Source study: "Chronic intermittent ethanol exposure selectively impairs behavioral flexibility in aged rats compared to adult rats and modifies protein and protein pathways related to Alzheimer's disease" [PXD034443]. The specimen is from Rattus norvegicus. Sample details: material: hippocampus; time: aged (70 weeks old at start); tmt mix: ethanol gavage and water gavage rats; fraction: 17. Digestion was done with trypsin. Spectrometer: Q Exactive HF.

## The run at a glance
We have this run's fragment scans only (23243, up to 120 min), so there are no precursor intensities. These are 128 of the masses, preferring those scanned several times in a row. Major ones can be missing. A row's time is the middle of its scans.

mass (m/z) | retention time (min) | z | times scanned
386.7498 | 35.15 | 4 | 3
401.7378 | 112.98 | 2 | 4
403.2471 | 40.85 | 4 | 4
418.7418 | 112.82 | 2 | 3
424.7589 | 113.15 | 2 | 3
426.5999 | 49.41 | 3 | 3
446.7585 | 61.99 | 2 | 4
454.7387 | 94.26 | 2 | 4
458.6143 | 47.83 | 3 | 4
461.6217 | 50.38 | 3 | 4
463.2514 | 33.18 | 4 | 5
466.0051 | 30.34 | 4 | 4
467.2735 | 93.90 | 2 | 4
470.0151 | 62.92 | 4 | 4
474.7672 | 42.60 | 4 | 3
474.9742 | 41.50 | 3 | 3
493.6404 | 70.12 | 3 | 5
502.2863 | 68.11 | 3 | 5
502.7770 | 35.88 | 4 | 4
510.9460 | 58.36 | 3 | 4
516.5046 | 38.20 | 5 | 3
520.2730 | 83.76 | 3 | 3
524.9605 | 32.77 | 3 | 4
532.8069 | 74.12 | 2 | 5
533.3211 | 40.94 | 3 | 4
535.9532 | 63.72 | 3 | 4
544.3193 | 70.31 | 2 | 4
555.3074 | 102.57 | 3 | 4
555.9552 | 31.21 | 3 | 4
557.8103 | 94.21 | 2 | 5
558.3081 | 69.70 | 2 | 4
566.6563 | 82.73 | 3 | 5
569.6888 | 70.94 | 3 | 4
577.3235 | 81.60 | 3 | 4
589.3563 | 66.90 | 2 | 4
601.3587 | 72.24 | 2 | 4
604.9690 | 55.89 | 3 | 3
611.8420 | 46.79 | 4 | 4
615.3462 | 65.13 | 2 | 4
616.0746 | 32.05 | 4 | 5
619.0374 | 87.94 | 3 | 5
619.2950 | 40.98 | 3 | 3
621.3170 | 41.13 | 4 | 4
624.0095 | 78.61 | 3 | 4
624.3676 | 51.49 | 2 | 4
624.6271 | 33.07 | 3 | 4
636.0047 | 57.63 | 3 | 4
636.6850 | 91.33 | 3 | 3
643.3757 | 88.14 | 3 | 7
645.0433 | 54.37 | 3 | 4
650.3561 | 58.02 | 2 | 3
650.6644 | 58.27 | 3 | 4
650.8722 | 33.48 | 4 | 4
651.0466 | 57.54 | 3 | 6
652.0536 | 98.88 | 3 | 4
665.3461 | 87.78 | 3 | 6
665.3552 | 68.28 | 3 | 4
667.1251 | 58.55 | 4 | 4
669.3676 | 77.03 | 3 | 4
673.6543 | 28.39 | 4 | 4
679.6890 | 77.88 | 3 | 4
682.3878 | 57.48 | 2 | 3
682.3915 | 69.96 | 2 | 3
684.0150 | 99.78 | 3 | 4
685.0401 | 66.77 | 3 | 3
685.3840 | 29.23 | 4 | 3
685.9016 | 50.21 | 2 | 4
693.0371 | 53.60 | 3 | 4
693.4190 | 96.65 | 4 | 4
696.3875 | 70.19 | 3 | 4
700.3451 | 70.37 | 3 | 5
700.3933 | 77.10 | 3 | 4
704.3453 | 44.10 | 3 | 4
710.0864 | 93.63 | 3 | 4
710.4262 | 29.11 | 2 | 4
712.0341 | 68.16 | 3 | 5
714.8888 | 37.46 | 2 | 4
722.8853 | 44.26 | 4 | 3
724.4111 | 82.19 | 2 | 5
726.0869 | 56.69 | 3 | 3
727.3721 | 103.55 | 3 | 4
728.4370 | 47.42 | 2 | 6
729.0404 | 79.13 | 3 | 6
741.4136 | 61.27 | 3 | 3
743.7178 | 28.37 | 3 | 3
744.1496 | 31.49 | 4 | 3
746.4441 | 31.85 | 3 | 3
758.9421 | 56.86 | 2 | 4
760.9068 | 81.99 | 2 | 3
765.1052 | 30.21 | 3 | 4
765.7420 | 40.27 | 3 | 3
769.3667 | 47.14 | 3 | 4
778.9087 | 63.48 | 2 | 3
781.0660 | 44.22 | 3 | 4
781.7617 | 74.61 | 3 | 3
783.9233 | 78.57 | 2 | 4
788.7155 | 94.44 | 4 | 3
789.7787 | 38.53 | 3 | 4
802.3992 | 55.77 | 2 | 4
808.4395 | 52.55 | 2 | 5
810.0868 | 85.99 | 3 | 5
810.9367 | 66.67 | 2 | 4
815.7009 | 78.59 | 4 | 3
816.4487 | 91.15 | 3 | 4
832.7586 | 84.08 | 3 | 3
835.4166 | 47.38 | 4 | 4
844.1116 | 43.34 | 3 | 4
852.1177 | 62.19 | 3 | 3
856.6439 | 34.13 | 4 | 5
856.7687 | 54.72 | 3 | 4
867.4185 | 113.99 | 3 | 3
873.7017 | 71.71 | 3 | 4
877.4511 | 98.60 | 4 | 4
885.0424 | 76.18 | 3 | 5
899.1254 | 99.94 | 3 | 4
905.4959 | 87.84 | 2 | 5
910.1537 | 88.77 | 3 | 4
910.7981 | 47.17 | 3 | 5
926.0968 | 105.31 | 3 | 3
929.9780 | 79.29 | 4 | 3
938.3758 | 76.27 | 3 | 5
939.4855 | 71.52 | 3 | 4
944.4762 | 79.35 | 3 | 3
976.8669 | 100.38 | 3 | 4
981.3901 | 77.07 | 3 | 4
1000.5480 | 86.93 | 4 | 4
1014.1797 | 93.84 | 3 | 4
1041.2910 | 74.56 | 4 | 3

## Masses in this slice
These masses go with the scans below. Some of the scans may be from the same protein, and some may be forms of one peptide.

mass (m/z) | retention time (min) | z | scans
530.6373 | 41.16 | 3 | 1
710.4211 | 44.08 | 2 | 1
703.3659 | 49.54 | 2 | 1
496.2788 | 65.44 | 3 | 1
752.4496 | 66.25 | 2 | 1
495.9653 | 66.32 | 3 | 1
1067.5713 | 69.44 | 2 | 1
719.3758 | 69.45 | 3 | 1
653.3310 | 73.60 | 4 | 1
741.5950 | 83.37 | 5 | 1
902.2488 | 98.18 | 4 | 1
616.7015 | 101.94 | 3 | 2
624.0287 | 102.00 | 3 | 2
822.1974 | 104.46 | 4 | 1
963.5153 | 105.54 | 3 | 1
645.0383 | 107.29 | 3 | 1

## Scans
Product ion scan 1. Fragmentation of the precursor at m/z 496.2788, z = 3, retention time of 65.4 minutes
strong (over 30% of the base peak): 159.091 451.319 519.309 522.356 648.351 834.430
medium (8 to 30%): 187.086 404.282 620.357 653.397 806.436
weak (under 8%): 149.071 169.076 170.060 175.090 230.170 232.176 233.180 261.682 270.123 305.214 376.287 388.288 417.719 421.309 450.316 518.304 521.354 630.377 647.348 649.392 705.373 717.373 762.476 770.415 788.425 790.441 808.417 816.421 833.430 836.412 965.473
Ion assignments: 451.319: y_1 +K(+304.21) | 522.356: y_2 +A | 261.682: y_2++ | 653.397: y_3 +M | 404.282: b_1 +(+304.21)-V | 519.309: b_2 +D | 648.351: b_3 +E | 834.430: b_4 +W | 965.473: b_5 +M | 816.421: b_4-H2O | 376.287: a_1 | 620.357: a_3 | 806.436: a_4 | 159.091: imm. W | 305.214: cleaved tag
First choice: (+304.21)-VDEWMAK(+304.21)
How sure: confident
Source protein: ERI1 exoribonuclease family member 3 (Eri3, M0R8C5)

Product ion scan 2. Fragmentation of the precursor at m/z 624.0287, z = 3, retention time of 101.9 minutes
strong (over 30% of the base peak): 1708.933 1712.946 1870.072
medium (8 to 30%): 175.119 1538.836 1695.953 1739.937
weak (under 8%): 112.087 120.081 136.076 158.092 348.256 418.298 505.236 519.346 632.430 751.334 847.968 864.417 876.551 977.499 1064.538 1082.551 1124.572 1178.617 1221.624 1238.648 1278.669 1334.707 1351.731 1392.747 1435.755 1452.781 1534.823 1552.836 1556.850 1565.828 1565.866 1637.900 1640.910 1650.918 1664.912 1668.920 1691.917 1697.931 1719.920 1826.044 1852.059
Ion assignments: 175.119: y_1 +R | 1238.648: y_11 | 1351.731: y_12 +L | 1452.781: y_13 +T | 418.298: b_1 +(+304.21)-L | 519.346: b_2 +T | 632.430: b_3 +L | 876.551: b_5 +PF | 1695.953: b_13 | 158.092: y_1-NH3 | 751.334: y_7-NH3 | 864.417: y_8-NH3 | 977.499: y_9-NH3 | 1124.572: y_10-NH3 | 1221.624: y_11-NH3 | 1334.707: y_12-NH3 | 1435.755: y_13-NH3 | 1870.072: prec | 112.087: imm. R-NH3 | 120.081: imm. F
First choice: (+304.21)-LTLPFLLLQGSADR with a sodium ion in place of a proton (+21.982 Da); the site is not settled
How sure: possible
Source protein: Monoglyceride lipase (Mgll, Q8R431), if the peptide is right

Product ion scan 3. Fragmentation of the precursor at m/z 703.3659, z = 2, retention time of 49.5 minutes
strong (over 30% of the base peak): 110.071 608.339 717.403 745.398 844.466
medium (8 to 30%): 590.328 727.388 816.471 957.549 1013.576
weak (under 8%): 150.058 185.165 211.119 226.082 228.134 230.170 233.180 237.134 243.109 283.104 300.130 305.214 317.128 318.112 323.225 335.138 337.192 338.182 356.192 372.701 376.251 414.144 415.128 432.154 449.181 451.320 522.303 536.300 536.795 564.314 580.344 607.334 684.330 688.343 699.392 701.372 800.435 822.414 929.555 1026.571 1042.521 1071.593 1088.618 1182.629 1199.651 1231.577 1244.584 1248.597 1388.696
Ion assignments: 150.058: y_1 +M | 335.138: y_3 +QG | 449.181: y_4 +N | 376.251: b_1 +(+304.21)-A | 608.339: b_3 +MT | 745.398: b_4 +H | 844.466: b_5 +V | 957.549: b_6 +I | 1071.593: b_7 +N | 536.300: b_7++ | 1199.651: b_8 +Q | 317.128: y_3-H2O | 318.112: y_3-NH3 | 432.154: y_4-NH3 | 590.328: b_3-H2O | 727.388: b_4-H2O | 1182.629: b_8-NH3 | 580.344: a_3 | 717.403: a_4 | 816.471: a_5 | 929.555: a_6 | 228.134: internal IN | 237.134: internal HV | 243.109: internal NQ | 300.130: internal NQG | 338.182: internal THV | 356.192: internal INQ | 110.071: imm. H | 305.214: cleaved tag
First choice: (+304.21)-AMTHVINQGM
How sure: confident
Source protein: Voltage-gated potassium channel subunit beta-2 (Kcnab2, P62483) (or a close relative)

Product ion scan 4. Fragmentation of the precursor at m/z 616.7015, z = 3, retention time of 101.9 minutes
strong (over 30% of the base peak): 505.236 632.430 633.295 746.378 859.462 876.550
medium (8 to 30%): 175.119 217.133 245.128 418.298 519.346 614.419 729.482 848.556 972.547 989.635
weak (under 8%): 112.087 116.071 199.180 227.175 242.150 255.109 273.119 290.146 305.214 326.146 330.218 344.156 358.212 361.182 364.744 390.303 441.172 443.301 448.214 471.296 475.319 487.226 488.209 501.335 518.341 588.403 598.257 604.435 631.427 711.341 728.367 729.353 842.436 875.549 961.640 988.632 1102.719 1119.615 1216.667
Ion assignments: 175.119: y_1 +R | 290.146: y_2 +D | 361.182: y_3 +A | 448.214: y_4 +S | 505.236: y_5 +G | 633.295: y_6 +Q | 746.378: y_7 +L | 859.462: y_8 +L | 972.547: y_9 +L | 1119.615: y_10 +F | 1216.667: y_11 +P | 418.298: b_1 +(+304.21)-L | 519.346: b_2 +T | 632.430: b_3 +L | 729.482: b_4 +P | 876.550: b_5 +F | 989.635: b_6 +L | 1102.719: b_7 +L | 273.119: y_2-NH3 | 344.156: y_3-NH3 | 487.226: y_5-H2O | 488.209: y_5-NH3 | 728.367: y_7-H2O | 729.353: y_7-NH3 | 842.436: y_8-NH3 | 501.335: b_2-H2O | 614.419: b_3-H2O | 390.303: a_1 | 604.435: a_3 | 848.556: a_5 | 961.640: a_6 | 199.180: internal LL-CO | 217.133: internal PF-CO | 227.175: internal LL | 242.150: internal LQ | 245.128: internal PF | 358.212: internal LPF | 471.296: internal LPFL | 112.087: imm. R-NH3 | 305.214: cleaved tag
First choice: (+304.21)-LTLPFLLLQGSADR
How sure: confident
Source protein: Monoglyceride lipase (Mgll, Q8R431)

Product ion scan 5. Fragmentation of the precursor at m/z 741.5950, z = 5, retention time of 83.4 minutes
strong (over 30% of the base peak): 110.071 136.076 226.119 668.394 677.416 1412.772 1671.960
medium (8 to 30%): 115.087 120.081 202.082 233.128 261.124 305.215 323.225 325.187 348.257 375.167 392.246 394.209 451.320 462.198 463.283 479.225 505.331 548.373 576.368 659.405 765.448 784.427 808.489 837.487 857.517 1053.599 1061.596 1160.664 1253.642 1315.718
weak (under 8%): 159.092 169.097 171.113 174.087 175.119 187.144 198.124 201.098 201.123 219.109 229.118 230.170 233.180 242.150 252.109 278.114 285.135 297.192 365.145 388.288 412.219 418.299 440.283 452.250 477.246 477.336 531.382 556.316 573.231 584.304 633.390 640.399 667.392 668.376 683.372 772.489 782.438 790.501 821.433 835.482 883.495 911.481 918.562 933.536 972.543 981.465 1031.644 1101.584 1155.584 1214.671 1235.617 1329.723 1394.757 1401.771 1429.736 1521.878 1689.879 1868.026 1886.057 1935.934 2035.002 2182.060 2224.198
Ion assignments: 451.320: y_1 +K(+304.21) | 857.517: y_4 +SYR | 972.543: y_5 +D | 1101.584: y_6 +E | 1214.671: y_7 +I | 1315.718: y_8 +T | 1412.772: y_9 +P | 392.246: b_1 +(+304.21)-S | 463.283: b_2 +A | 576.368: b_3 +L | 677.416: b_4 +T | 790.501: b_5 +I | 918.562: b_6 +Q | 1031.644: b_7 +L | 1394.757: y_9-H2O | 659.405: b_4-H2O | 772.489: b_5-H2O | 1868.026: b_14-NH3 | 548.373: a_3 | 110.071: imm. H | 120.081: imm. F | 136.076: imm. Y | 305.215: cleaved tag
First choice: (+304.21)-SALTIQLIQNHFVDEYDPTIEDSYRK(+304.21)
How sure: confident
Source protein: GTPase HRas (Hras, P20171) (or a close relative)

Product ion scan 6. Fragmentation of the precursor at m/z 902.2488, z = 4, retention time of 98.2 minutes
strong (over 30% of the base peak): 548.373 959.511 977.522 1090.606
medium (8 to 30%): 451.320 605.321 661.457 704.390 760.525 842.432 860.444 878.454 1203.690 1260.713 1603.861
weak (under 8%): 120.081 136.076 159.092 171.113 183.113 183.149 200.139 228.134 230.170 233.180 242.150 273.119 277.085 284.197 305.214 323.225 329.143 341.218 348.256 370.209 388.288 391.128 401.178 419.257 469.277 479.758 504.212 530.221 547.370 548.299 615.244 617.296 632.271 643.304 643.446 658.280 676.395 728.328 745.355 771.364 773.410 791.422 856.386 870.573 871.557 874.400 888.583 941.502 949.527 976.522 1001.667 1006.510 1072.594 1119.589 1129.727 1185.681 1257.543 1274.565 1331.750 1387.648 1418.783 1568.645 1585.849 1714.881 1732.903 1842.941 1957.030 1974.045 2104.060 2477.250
Ion assignments: 451.320: y_1 +K(+304.21) | 548.373: y_2 +P | 661.457: y_3 +L | 760.525: y_4 +V | 888.583: y_5 +Q | 1001.667: y_6 +I | 1129.727: y_8 +GA | 419.257: b_1 +(+304.21)-N | 548.299: b_2 +E | 605.321: b_3 +G | 704.390: b_4 +V | 791.422: b_5 +S | 878.454: b_6 +S | 977.522: b_7 +V | 1090.606: b_8 +L | 1203.690: b_9 +L | 1260.713: b_10 +G | 1331.750: b_11 +A | 1418.783: b_12 +S | 1603.861: b_14 +NA | 1732.903: b_15 +E | 1974.045: b_17 +QL | 2477.250: b_21 | 643.446: y_3-H2O | 871.557: y_5-NH3 | 773.410: b_5-H2O | 860.444: b_6-H2O | 959.511: b_7-H2O | 1072.594: b_8-H2O | 1185.681: b_9-H2O | 1585.849: b_14-H2O | 1714.881: b_15-H2O | 1842.941: b_16-H2O | 1957.030: b_17-NH3 | 2104.060: b_18-NH3 | 676.395: a_4 | 949.527: a_7 | 171.113: internal LG | 200.139: internal NI-CO | 228.134: internal NI | 242.150: internal QL | 273.119: internal ASN | 277.085: internal M(+15.99)E | 284.197: internal LLG | 329.143: internal AEQ | 341.218: internal IQV | 370.209: internal GAIQ | 391.128: internal M(+15.99)EN | 504.212: internal LM(+15.99)EN | 305.214: cleaved tag
First choice: (+304.21)-NEGVSSVLLGASNAEQLM(+15.99)ENIGAIQVLPK(+304.21)
How sure: confident
Source protein: Voltage-gated potassium channel subunit beta-2 (Kcnab2, P62483)

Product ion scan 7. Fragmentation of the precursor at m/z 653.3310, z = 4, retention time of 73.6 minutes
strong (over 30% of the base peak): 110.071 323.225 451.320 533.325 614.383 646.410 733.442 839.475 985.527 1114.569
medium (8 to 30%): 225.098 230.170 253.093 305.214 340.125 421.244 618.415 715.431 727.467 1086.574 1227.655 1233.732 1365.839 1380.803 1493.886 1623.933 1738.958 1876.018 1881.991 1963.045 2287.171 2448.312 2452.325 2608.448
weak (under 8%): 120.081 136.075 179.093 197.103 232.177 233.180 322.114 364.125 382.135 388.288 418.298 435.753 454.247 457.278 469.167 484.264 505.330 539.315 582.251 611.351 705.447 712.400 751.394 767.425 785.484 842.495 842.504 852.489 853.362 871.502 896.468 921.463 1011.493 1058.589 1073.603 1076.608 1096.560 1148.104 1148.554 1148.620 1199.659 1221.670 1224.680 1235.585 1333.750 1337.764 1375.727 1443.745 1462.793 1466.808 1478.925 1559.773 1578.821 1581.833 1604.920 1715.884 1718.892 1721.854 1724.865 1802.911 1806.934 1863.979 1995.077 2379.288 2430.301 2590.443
Ion assignments: 451.320: y_1 +K(+304.21) | 611.351: y_2 +C(+57.02) | 712.400: y_3 +T | 539.315: b_2 +(+304.21)-FS | 751.394: b_4 +PD | 921.463: b_6-H2O | 120.081: imm. F | 305.214: cleaved tag
First choice: (+304.21)-FSPDSTLLATC(+57.02)SADQTC(+57.02)K(+304.21)
How sure: probable
Source protein: Target of rapamycin complex subunit LST8 (Mlst8, Q9Z2K5)

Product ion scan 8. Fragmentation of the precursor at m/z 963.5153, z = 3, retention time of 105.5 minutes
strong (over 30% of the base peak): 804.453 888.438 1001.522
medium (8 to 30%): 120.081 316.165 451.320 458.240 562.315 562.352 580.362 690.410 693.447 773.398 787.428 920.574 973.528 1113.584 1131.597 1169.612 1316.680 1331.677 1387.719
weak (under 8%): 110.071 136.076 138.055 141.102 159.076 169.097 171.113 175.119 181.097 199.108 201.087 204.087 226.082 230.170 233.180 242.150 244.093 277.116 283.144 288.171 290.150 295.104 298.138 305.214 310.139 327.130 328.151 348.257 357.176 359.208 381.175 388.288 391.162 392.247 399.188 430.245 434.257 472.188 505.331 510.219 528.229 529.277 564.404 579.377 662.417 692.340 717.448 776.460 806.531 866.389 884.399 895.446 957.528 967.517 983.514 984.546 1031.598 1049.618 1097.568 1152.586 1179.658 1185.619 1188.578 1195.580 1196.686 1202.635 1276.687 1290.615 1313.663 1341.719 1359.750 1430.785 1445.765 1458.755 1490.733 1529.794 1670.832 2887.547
Ion assignments: 451.320: y_1 +K(+304.21) | 580.362: y_2 +E | 693.447: y_3 +L | 806.531: y_4 +L | 920.574: y_5 +N | 1049.618: y_6 +E | 1196.686: y_7 +F | 1359.750: y_8 +Y | 1430.785: y_9 +A | 434.257: b_1 +(+304.21)-E | 562.315: b_2 +Q | 888.438: b_5 +PDN | 1001.522: b_6 +I | 1169.612: b_8 +PA | 1316.680: b_9 +F | 1387.719: b_10 +A | 1458.755: b_11 +A | 1529.794: b_12 +A | 562.352: y_2-H2O | 1031.598: y_6-H2O | 1179.658: y_7-NH3 | 983.514: b_6-H2O | 1152.586: b_8-NH3 | 973.528: a_6 | 141.102: internal PA-CO | 169.097: internal PA | 226.082: internal EN-H2O | 244.093: internal EN | 277.116: internal FE | 290.150: internal AFA | 316.165: internal PAF | 327.130: internal PDN | 357.176: internal ENL | 391.162: internal FEN | 458.240: internal PAFAA | 529.277: internal PAFAAA | 120.081: imm. F | 136.076: imm. Y | 305.214: cleaved tag
First choice: (+304.21)-EQPDNIPAFAAAYFENLLEK(+304.21)
How sure: confident
Source protein: Sperm surface protein Sp17 (Spa17, A6KRK5)

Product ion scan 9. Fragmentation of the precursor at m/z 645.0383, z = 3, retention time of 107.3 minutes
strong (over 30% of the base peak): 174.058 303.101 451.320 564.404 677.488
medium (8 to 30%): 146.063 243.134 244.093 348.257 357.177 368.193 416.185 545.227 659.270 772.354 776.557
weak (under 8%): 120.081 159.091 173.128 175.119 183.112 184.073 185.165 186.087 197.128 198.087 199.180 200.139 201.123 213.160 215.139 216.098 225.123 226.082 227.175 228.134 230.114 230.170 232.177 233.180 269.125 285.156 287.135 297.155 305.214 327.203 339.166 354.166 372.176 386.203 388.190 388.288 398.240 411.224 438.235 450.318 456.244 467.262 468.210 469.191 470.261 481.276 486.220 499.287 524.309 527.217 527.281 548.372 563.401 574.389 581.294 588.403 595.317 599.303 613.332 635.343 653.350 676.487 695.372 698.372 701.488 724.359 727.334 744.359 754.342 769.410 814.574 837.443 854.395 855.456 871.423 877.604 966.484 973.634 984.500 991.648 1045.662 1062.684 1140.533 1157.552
Ion assignments: 451.320: y_1 +K(+304.21) | 564.404: y_2 +L | 677.488: y_3 +L | 776.557: y_4 +V | 877.604: y_5 +T | 991.648: y_6 +N | 1062.684: y_7 +A | 174.058: b_1 +(+42.01)-M | 303.101: b_2 +E | 416.185: b_3 +L | 545.227: b_4 +E | 659.270: b_5 +N | 772.354: b_6 +I | 871.423: b_7 +V | 1157.552: b_10 +ANT | 973.634: y_6-H2O | 1045.662: y_7-NH3 | 527.217: b_4-H2O | 754.342: b_6-H2O | 854.395: b_7-NH3 | 1140.533: b_10-NH3 | 146.063: a_1 | 388.190: a_3 | 744.359: a_6 | 173.128: internal TV-CO | 183.112: internal TV-H2O | 185.165: internal IV-CO | 186.087: internal AN | 198.087: internal NT-H2O | 199.180: internal LL-CO | 200.139: internal NI-CO | 201.123: internal TV | 213.160: internal IV | 215.139: internal EL-CO | 216.098: internal NT | 225.123: internal EL-H2O | 226.082: internal EN-H2O | 227.175: internal LL | 228.134: internal NI | 243.134: internal EL | 244.093: internal EN | 269.125: internal ANT-H2O | 285.156: internal VAN | 287.135: internal ANT | 327.203: internal NIV | 339.166: internal LEN-H2O | 354.166: internal ELE-H2O | 357.177: internal LEN | 372.176: internal ELE | 386.203: internal VANT | 398.240: internal NIVA | 456.244: internal ENIV | 470.261: internal LENI | 486.220: internal ELEN | 305.214: cleaved tag
First choice: (+42.01)-MELENIVANTVLLK(+304.21)
How sure: confident
Source protein: G protein-coupled receptor kinase 5 (Grk5, Q62833) (or a close relative)

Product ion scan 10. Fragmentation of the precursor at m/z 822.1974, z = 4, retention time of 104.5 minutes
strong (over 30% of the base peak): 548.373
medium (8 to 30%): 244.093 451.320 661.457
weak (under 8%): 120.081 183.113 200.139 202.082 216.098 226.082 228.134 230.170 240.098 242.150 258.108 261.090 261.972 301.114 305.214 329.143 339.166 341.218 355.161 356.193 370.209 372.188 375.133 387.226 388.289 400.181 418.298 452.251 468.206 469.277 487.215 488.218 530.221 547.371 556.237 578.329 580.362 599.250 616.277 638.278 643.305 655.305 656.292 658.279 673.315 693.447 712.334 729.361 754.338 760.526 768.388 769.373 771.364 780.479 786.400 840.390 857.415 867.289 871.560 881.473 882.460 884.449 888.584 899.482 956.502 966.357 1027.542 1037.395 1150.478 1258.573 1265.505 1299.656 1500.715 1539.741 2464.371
Against scan 6, this peptide measures about 320.21 Da lighter. Shared peaks include scan 6's y_1, y_2, y_3, y_4 and y_5.
Ion assignments: 451.320: y_1 +K(+304.21) | 548.373: y_2 +P | 661.457: y_3 +L | 760.526: y_4 +V | 888.584: y_5 +Q | 244.093: b_2 +NE | 301.114: b_3 +G | 400.181: b_4 +V | 487.215: b_5 +S | 673.315: b_7 +SV | 786.400: b_8 +L | 899.482: b_9 +L | 956.502: b_10 +G | 1027.542: b_11 +A | 1299.656: b_14 +SNA | 871.560: y_5-NH3 | 226.082: b_2-H2O | 556.237: b_6-H2O | 655.305: b_7-H2O | 656.292: b_7-NH3 | 768.388: b_8-H2O | 769.373: b_8-NH3 | 881.473: b_9-H2O | 882.460: b_9-NH3 | 1539.741: b_16-NH3 | 216.098: a_2 | 372.188: a_4 | 200.139: internal NI-CO | 202.082: internal SN | 228.134: internal NI | 240.098: internal EQ-H2O | 242.150: internal QL | 258.108: internal EQ | 261.090: internal ME | 341.218: internal IQV | 356.193: internal NIGA | 370.209: internal GAIQ | 375.133: internal MEN | 387.226: internal SSVL | 488.218: internal LMEN | 305.214: cleaved tag
First choice: NEGVSSVLLGASNAEQLMENIGAIQVLPK(+304.21)
How sure: confident
Source protein: Voltage-gated potassium channel subunit beta-2 (Kcnab2, P62483)

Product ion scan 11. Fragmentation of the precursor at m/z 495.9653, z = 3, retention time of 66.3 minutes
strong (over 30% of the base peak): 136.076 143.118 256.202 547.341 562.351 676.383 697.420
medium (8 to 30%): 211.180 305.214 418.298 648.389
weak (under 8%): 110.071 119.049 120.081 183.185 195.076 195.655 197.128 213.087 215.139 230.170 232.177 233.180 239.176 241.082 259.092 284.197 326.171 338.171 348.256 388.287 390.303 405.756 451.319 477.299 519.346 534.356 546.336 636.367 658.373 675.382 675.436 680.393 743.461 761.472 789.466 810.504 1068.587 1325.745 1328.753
Ion assignments: 451.319: y_1 +K(+304.21) | 534.356: y_2 +T(-18.01) | 697.420: y_3 +Y | 810.504: y_4 +L | 405.756: y_4++ | 1068.587: y_6 +EE | 418.298: b_1 +(+304.21)-L | 547.341: b_2 +E | 676.383: b_3 +E | 789.466: b_4 +L | 680.393: y_3-NH3 | 658.373: b_3-H2O | 390.303: a_1 | 519.346: a_2 | 648.389: a_3 | 761.472: a_4 | 241.082: internal EE-H2O | 259.092: internal EE | 136.076: imm. Y | 305.214: cleaved tag
First choice: (+304.21)-LEELYT(-18.01)K(+304.21)
How sure: probable
Source protein: 26S proteasome non-ATPase regulatory subunit 13 (Psmd13, B0BN93)

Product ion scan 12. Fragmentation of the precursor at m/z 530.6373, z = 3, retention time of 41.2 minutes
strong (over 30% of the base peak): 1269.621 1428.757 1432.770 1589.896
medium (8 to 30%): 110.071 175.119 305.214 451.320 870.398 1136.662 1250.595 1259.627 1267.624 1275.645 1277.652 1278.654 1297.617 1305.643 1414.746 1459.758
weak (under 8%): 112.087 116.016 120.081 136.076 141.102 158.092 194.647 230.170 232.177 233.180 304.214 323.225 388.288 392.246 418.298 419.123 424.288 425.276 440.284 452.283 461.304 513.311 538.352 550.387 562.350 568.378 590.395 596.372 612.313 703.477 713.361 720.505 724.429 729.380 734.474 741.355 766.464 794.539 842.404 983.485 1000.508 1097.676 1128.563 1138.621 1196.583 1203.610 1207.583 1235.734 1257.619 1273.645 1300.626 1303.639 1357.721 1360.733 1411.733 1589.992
Ion assignments: 175.119: y_1 +R | 304.214: y_2++ +K(+304.21) | 720.505: y_3 +I | 425.276: y_4++ +E | 1138.621: y_6 +C(+57.02)E | 452.283: b_1 +(+304.21)-F | 612.313: b_2 +C(+57.02) | 741.355: b_3 +E | 870.398: b_4 +E | 983.485: b_5 +I | 158.092: y_1-NH3 | 590.395: y_2-NH3 | 703.477: y_3-NH3 | 424.288: a_1 | 713.361: a_3 | 842.404: a_4 | 1589.896: prec | 112.087: imm. R-NH3 | 120.081: imm. F | 305.214: cleaved tag
First choice: (+304.21)-FC(+57.02)EEIK(+304.21)R
How sure: probable
Source protein: Dpy-19 like C-mannosyltransferase 3 (Dpy19l3, D4A9G5)

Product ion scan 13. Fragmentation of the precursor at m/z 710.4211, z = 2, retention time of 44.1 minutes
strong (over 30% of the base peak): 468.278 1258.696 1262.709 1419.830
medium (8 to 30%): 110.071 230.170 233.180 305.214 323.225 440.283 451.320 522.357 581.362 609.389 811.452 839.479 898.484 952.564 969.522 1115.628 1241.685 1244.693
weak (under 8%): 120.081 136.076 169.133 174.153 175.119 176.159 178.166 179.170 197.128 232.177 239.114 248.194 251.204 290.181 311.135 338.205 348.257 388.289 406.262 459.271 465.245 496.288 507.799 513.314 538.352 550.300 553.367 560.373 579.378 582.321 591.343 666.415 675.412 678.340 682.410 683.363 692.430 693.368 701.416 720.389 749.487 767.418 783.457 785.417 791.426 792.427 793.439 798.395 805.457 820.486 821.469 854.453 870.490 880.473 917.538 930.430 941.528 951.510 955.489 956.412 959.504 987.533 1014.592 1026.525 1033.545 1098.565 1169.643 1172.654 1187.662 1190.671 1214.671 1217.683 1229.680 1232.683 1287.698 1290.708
Ion assignments: 451.320: y_1 +K(+304.21) | 522.357: y_2 +A | 609.389: y_3 +S | 839.479: y_5 +ET | 952.564: y_6 +I | 468.278: b_1 +(+304.21)-Y | 581.362: b_2 +I | 811.452: b_4 +ET | 898.484: b_5 +S | 969.522: b_6 +A | 692.430: y_4-H2O | 821.469: y_5-H2O | 793.439: b_4-H2O | 880.473: b_5-H2O | 951.510: b_6-H2O | 440.283: a_1 | 553.367: a_2 | 682.410: a_3 | 783.457: a_4 | 870.490: a_5 | 941.528: a_6 | 701.416: prec-H2O++ | 1419.830: prec | 136.076: imm. Y | 305.214: cleaved tag
First choice: (+304.21)-YIETSAK(+304.21)
How sure: possible
Lower-ranked matches: (+304.21)-YLETSAK(+304.21) - possible
The I/L forms fit the peaks equally well.
Source protein: GTPase HRas (Hras, P20171) (or a close relative)

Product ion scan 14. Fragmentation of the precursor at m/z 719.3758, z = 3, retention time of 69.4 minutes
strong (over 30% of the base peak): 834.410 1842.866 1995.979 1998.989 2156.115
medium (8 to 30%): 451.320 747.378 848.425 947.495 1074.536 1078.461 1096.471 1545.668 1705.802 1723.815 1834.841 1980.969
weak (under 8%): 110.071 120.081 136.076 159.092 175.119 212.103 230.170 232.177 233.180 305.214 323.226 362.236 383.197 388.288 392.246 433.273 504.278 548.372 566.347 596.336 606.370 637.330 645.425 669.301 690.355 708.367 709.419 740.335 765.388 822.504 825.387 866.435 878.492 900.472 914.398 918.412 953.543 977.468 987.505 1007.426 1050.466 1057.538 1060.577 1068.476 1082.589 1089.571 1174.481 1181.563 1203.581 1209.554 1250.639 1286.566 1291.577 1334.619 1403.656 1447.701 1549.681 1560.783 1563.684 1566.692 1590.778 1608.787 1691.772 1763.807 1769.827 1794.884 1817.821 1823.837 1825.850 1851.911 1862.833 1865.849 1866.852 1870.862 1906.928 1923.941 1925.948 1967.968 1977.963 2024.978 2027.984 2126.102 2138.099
Ion assignments: -
First choice: unknown

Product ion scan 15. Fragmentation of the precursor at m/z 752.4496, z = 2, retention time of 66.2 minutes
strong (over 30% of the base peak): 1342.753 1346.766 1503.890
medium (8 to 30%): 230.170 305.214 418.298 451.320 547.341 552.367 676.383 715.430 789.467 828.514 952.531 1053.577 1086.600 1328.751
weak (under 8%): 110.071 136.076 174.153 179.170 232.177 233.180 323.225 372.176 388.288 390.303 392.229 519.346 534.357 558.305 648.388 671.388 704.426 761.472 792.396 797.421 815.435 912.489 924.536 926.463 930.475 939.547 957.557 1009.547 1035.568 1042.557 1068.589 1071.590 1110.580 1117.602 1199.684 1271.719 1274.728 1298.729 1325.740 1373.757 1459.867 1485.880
Relative to scan 11, the neutral mass is about 18.01 Da heavier. The peaks in common include that scan's b_1, b_2, b_3, b_4 and y_1. Moved by the same mass: scan 11's y_2 to 552.367, y_3 to 715.430, y_4 to 828.514, y_6 to 1086.600.
Ion assignments: 451.320: y_1 +K(+304.21) | 552.367: y_2 +T | 715.430: y_3 +Y | 828.514: y_4 +L | 957.557: y_5 +E | 1086.600: y_6 +E | 418.298: b_1 +(+304.21)-L | 547.341: b_2 +E | 676.383: b_3 +E | 789.467: b_4 +L | 952.531: b_5 +Y | 1053.577: b_6 +T | 534.357: y_2-H2O | 939.547: y_5-H2O | 1068.589: y_6-H2O | 1035.568: b_6-H2O | 390.303: a_1 | 519.346: a_2 | 648.388: a_3 | 761.472: a_4 | 924.536: a_5 | 1503.890: prec | 372.176: internal EEL | 136.076: imm. Y | 305.214: cleaved tag
First choice: (+304.21)-LEELYTK(+304.21)
How sure: confident
Source protein: 26S proteasome non-ATPase regulatory subunit 13 (Psmd13, B0BN93)

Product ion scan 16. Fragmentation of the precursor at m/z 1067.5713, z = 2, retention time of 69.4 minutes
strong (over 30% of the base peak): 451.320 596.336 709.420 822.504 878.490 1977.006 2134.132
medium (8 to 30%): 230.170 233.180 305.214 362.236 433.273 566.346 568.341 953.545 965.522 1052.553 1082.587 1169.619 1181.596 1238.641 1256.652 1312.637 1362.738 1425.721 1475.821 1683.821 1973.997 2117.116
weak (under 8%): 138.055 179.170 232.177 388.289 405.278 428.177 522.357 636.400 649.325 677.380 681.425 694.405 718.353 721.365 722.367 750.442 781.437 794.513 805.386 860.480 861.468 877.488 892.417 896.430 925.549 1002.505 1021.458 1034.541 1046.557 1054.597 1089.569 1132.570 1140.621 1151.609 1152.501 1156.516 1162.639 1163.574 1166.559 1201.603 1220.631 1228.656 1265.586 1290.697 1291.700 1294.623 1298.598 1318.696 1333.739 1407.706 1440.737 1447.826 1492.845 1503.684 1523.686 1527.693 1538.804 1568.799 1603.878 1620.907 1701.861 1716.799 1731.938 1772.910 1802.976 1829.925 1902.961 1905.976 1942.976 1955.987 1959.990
Ion assignments: 451.320: y_1 +K(+304.21) | 566.346: y_2 +D | 694.405: y_3 +Q | 781.437: y_4 +S | 878.490: y_5 +P | 965.522: y_6 +S | 1052.553: y_7 +S | 1181.596: y_8 +E | 1312.637: y_9 +M | 1425.721: y_10 +L | 1538.804: y_11 +L | 1701.861: y_12 +Y | 1772.910: y_13 +A | 362.236: b_1 +(+304.21)-G | 433.273: b_2 +A | 596.336: b_3 +Y | 709.420: b_4 +L | 822.504: b_5 +L | 953.545: b_6 +M | 1082.587: b_7 +E | 1169.619: b_8 +S | 1256.652: b_9 +S | 1440.737: b_11 +PS | 1568.799: b_12 +Q | 1683.821: b_13 +D | 677.380: y_3-NH3 | 860.480: y_5-H2O | 861.468: y_5-NH3 | 1034.541: y_7-H2O | 1294.623: y_9-H2O | 1407.706: y_10-H2O | 1151.609: b_8-H2O | 1238.641: b_9-H2O | 405.278: a_2 | 568.341: a_3 | 681.425: a_4 | 794.513: a_5 | 925.549: a_6 | 1054.597: a_7 | 1228.656: a_9 | 2134.132: prec | 428.177: internal PSQD | 305.214: cleaved tag
First choice: (+304.21)-GAYLLMESSPSQDK(+304.21)
How sure: confident
Source protein: Monoglyceride lipase (Mgll, Q8R431)

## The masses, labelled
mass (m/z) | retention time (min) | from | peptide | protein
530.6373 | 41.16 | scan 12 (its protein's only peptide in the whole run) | (+304.21)-FC(+57.02)EEIK(+304.21)R | Dpy19l3 (rests on one peptide)
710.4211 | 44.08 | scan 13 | (+304.21)-YIETSAK(+304.21) (I or L uncertain) | Hras (or a close relative)
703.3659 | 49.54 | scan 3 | (+304.21)-AMTHVINQGM | Kcnab2 (or a close relative)
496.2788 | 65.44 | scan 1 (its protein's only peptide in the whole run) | (+304.21)-VDEWMAK(+304.21) | Eri3 (rests on one peptide)
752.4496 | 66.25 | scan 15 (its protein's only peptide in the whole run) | (+304.21)-LEELYTK(+304.21) | Psmd13 (rests on one peptide)
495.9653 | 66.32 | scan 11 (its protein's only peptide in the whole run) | (+304.21)-LEELYT(-18.01)K(+304.21) | Psmd13 (rests on one peptide)
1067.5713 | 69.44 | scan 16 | (+304.21)-GAYLLMESSPSQDK(+304.21) | Mgll
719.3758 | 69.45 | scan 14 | unassigned | -
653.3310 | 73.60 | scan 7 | (+304.21)-FSPDSTLLATC(+57.02)SADQTC(+57.02)K(+304.21) | Mlst8
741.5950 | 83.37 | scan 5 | (+304.21)-SALTIQLIQNHFVDEYDPTIEDSYRK(+304.21) | Hras (or a close relative)
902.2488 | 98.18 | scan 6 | (+304.21)-NEGVSSVLLGASNAEQLM(+15.99)ENIGAIQVLPK(+304.21) | Kcnab2
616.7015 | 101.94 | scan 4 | (+304.21)-LTLPFLLLQGSADR | Mgll
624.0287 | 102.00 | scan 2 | (+304.21)-LTLPFLLLQGSADR + a sodium ion in place of a proton (+21.982 Da) (site open) (only a guess) | Mgll, if the peptide is right
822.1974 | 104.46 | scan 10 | NEGVSSVLLGASNAEQLMENIGAIQVLPK(+304.21) | Kcnab2
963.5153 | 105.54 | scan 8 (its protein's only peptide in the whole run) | (+304.21)-EQPDNIPAFAAAYFENLLEK(+304.21) | Spa17 (rests on one peptide)
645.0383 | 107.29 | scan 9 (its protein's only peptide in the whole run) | (+42.01)-MELENIVANTVLLK(+304.21) | Grk5 (or a close relative) (rests on one peptide)

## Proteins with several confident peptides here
- Scans 3, 6 and 10: 2 peptides of Voltage-gated potassium channel subunit beta-2 (Kcnab2, P62483). These scans cover residues 172-181 and 314-342 of its 367 residues. 1 of the peptides could also come from a close relative.
- Scans 4 and 16: 2 peptides of Monoglyceride lipase (Mgll, Q8R431). These scans cover residues 227-240 and 246-259 of its 303 residues. Scan 2 may belong here too.
- Scans 5 and 13: 2 peptides of GTPase HRas (Hras, P20171). These scans cover residues 17-42 and 141-147 of its 189 residues. Each could also come from a close relative.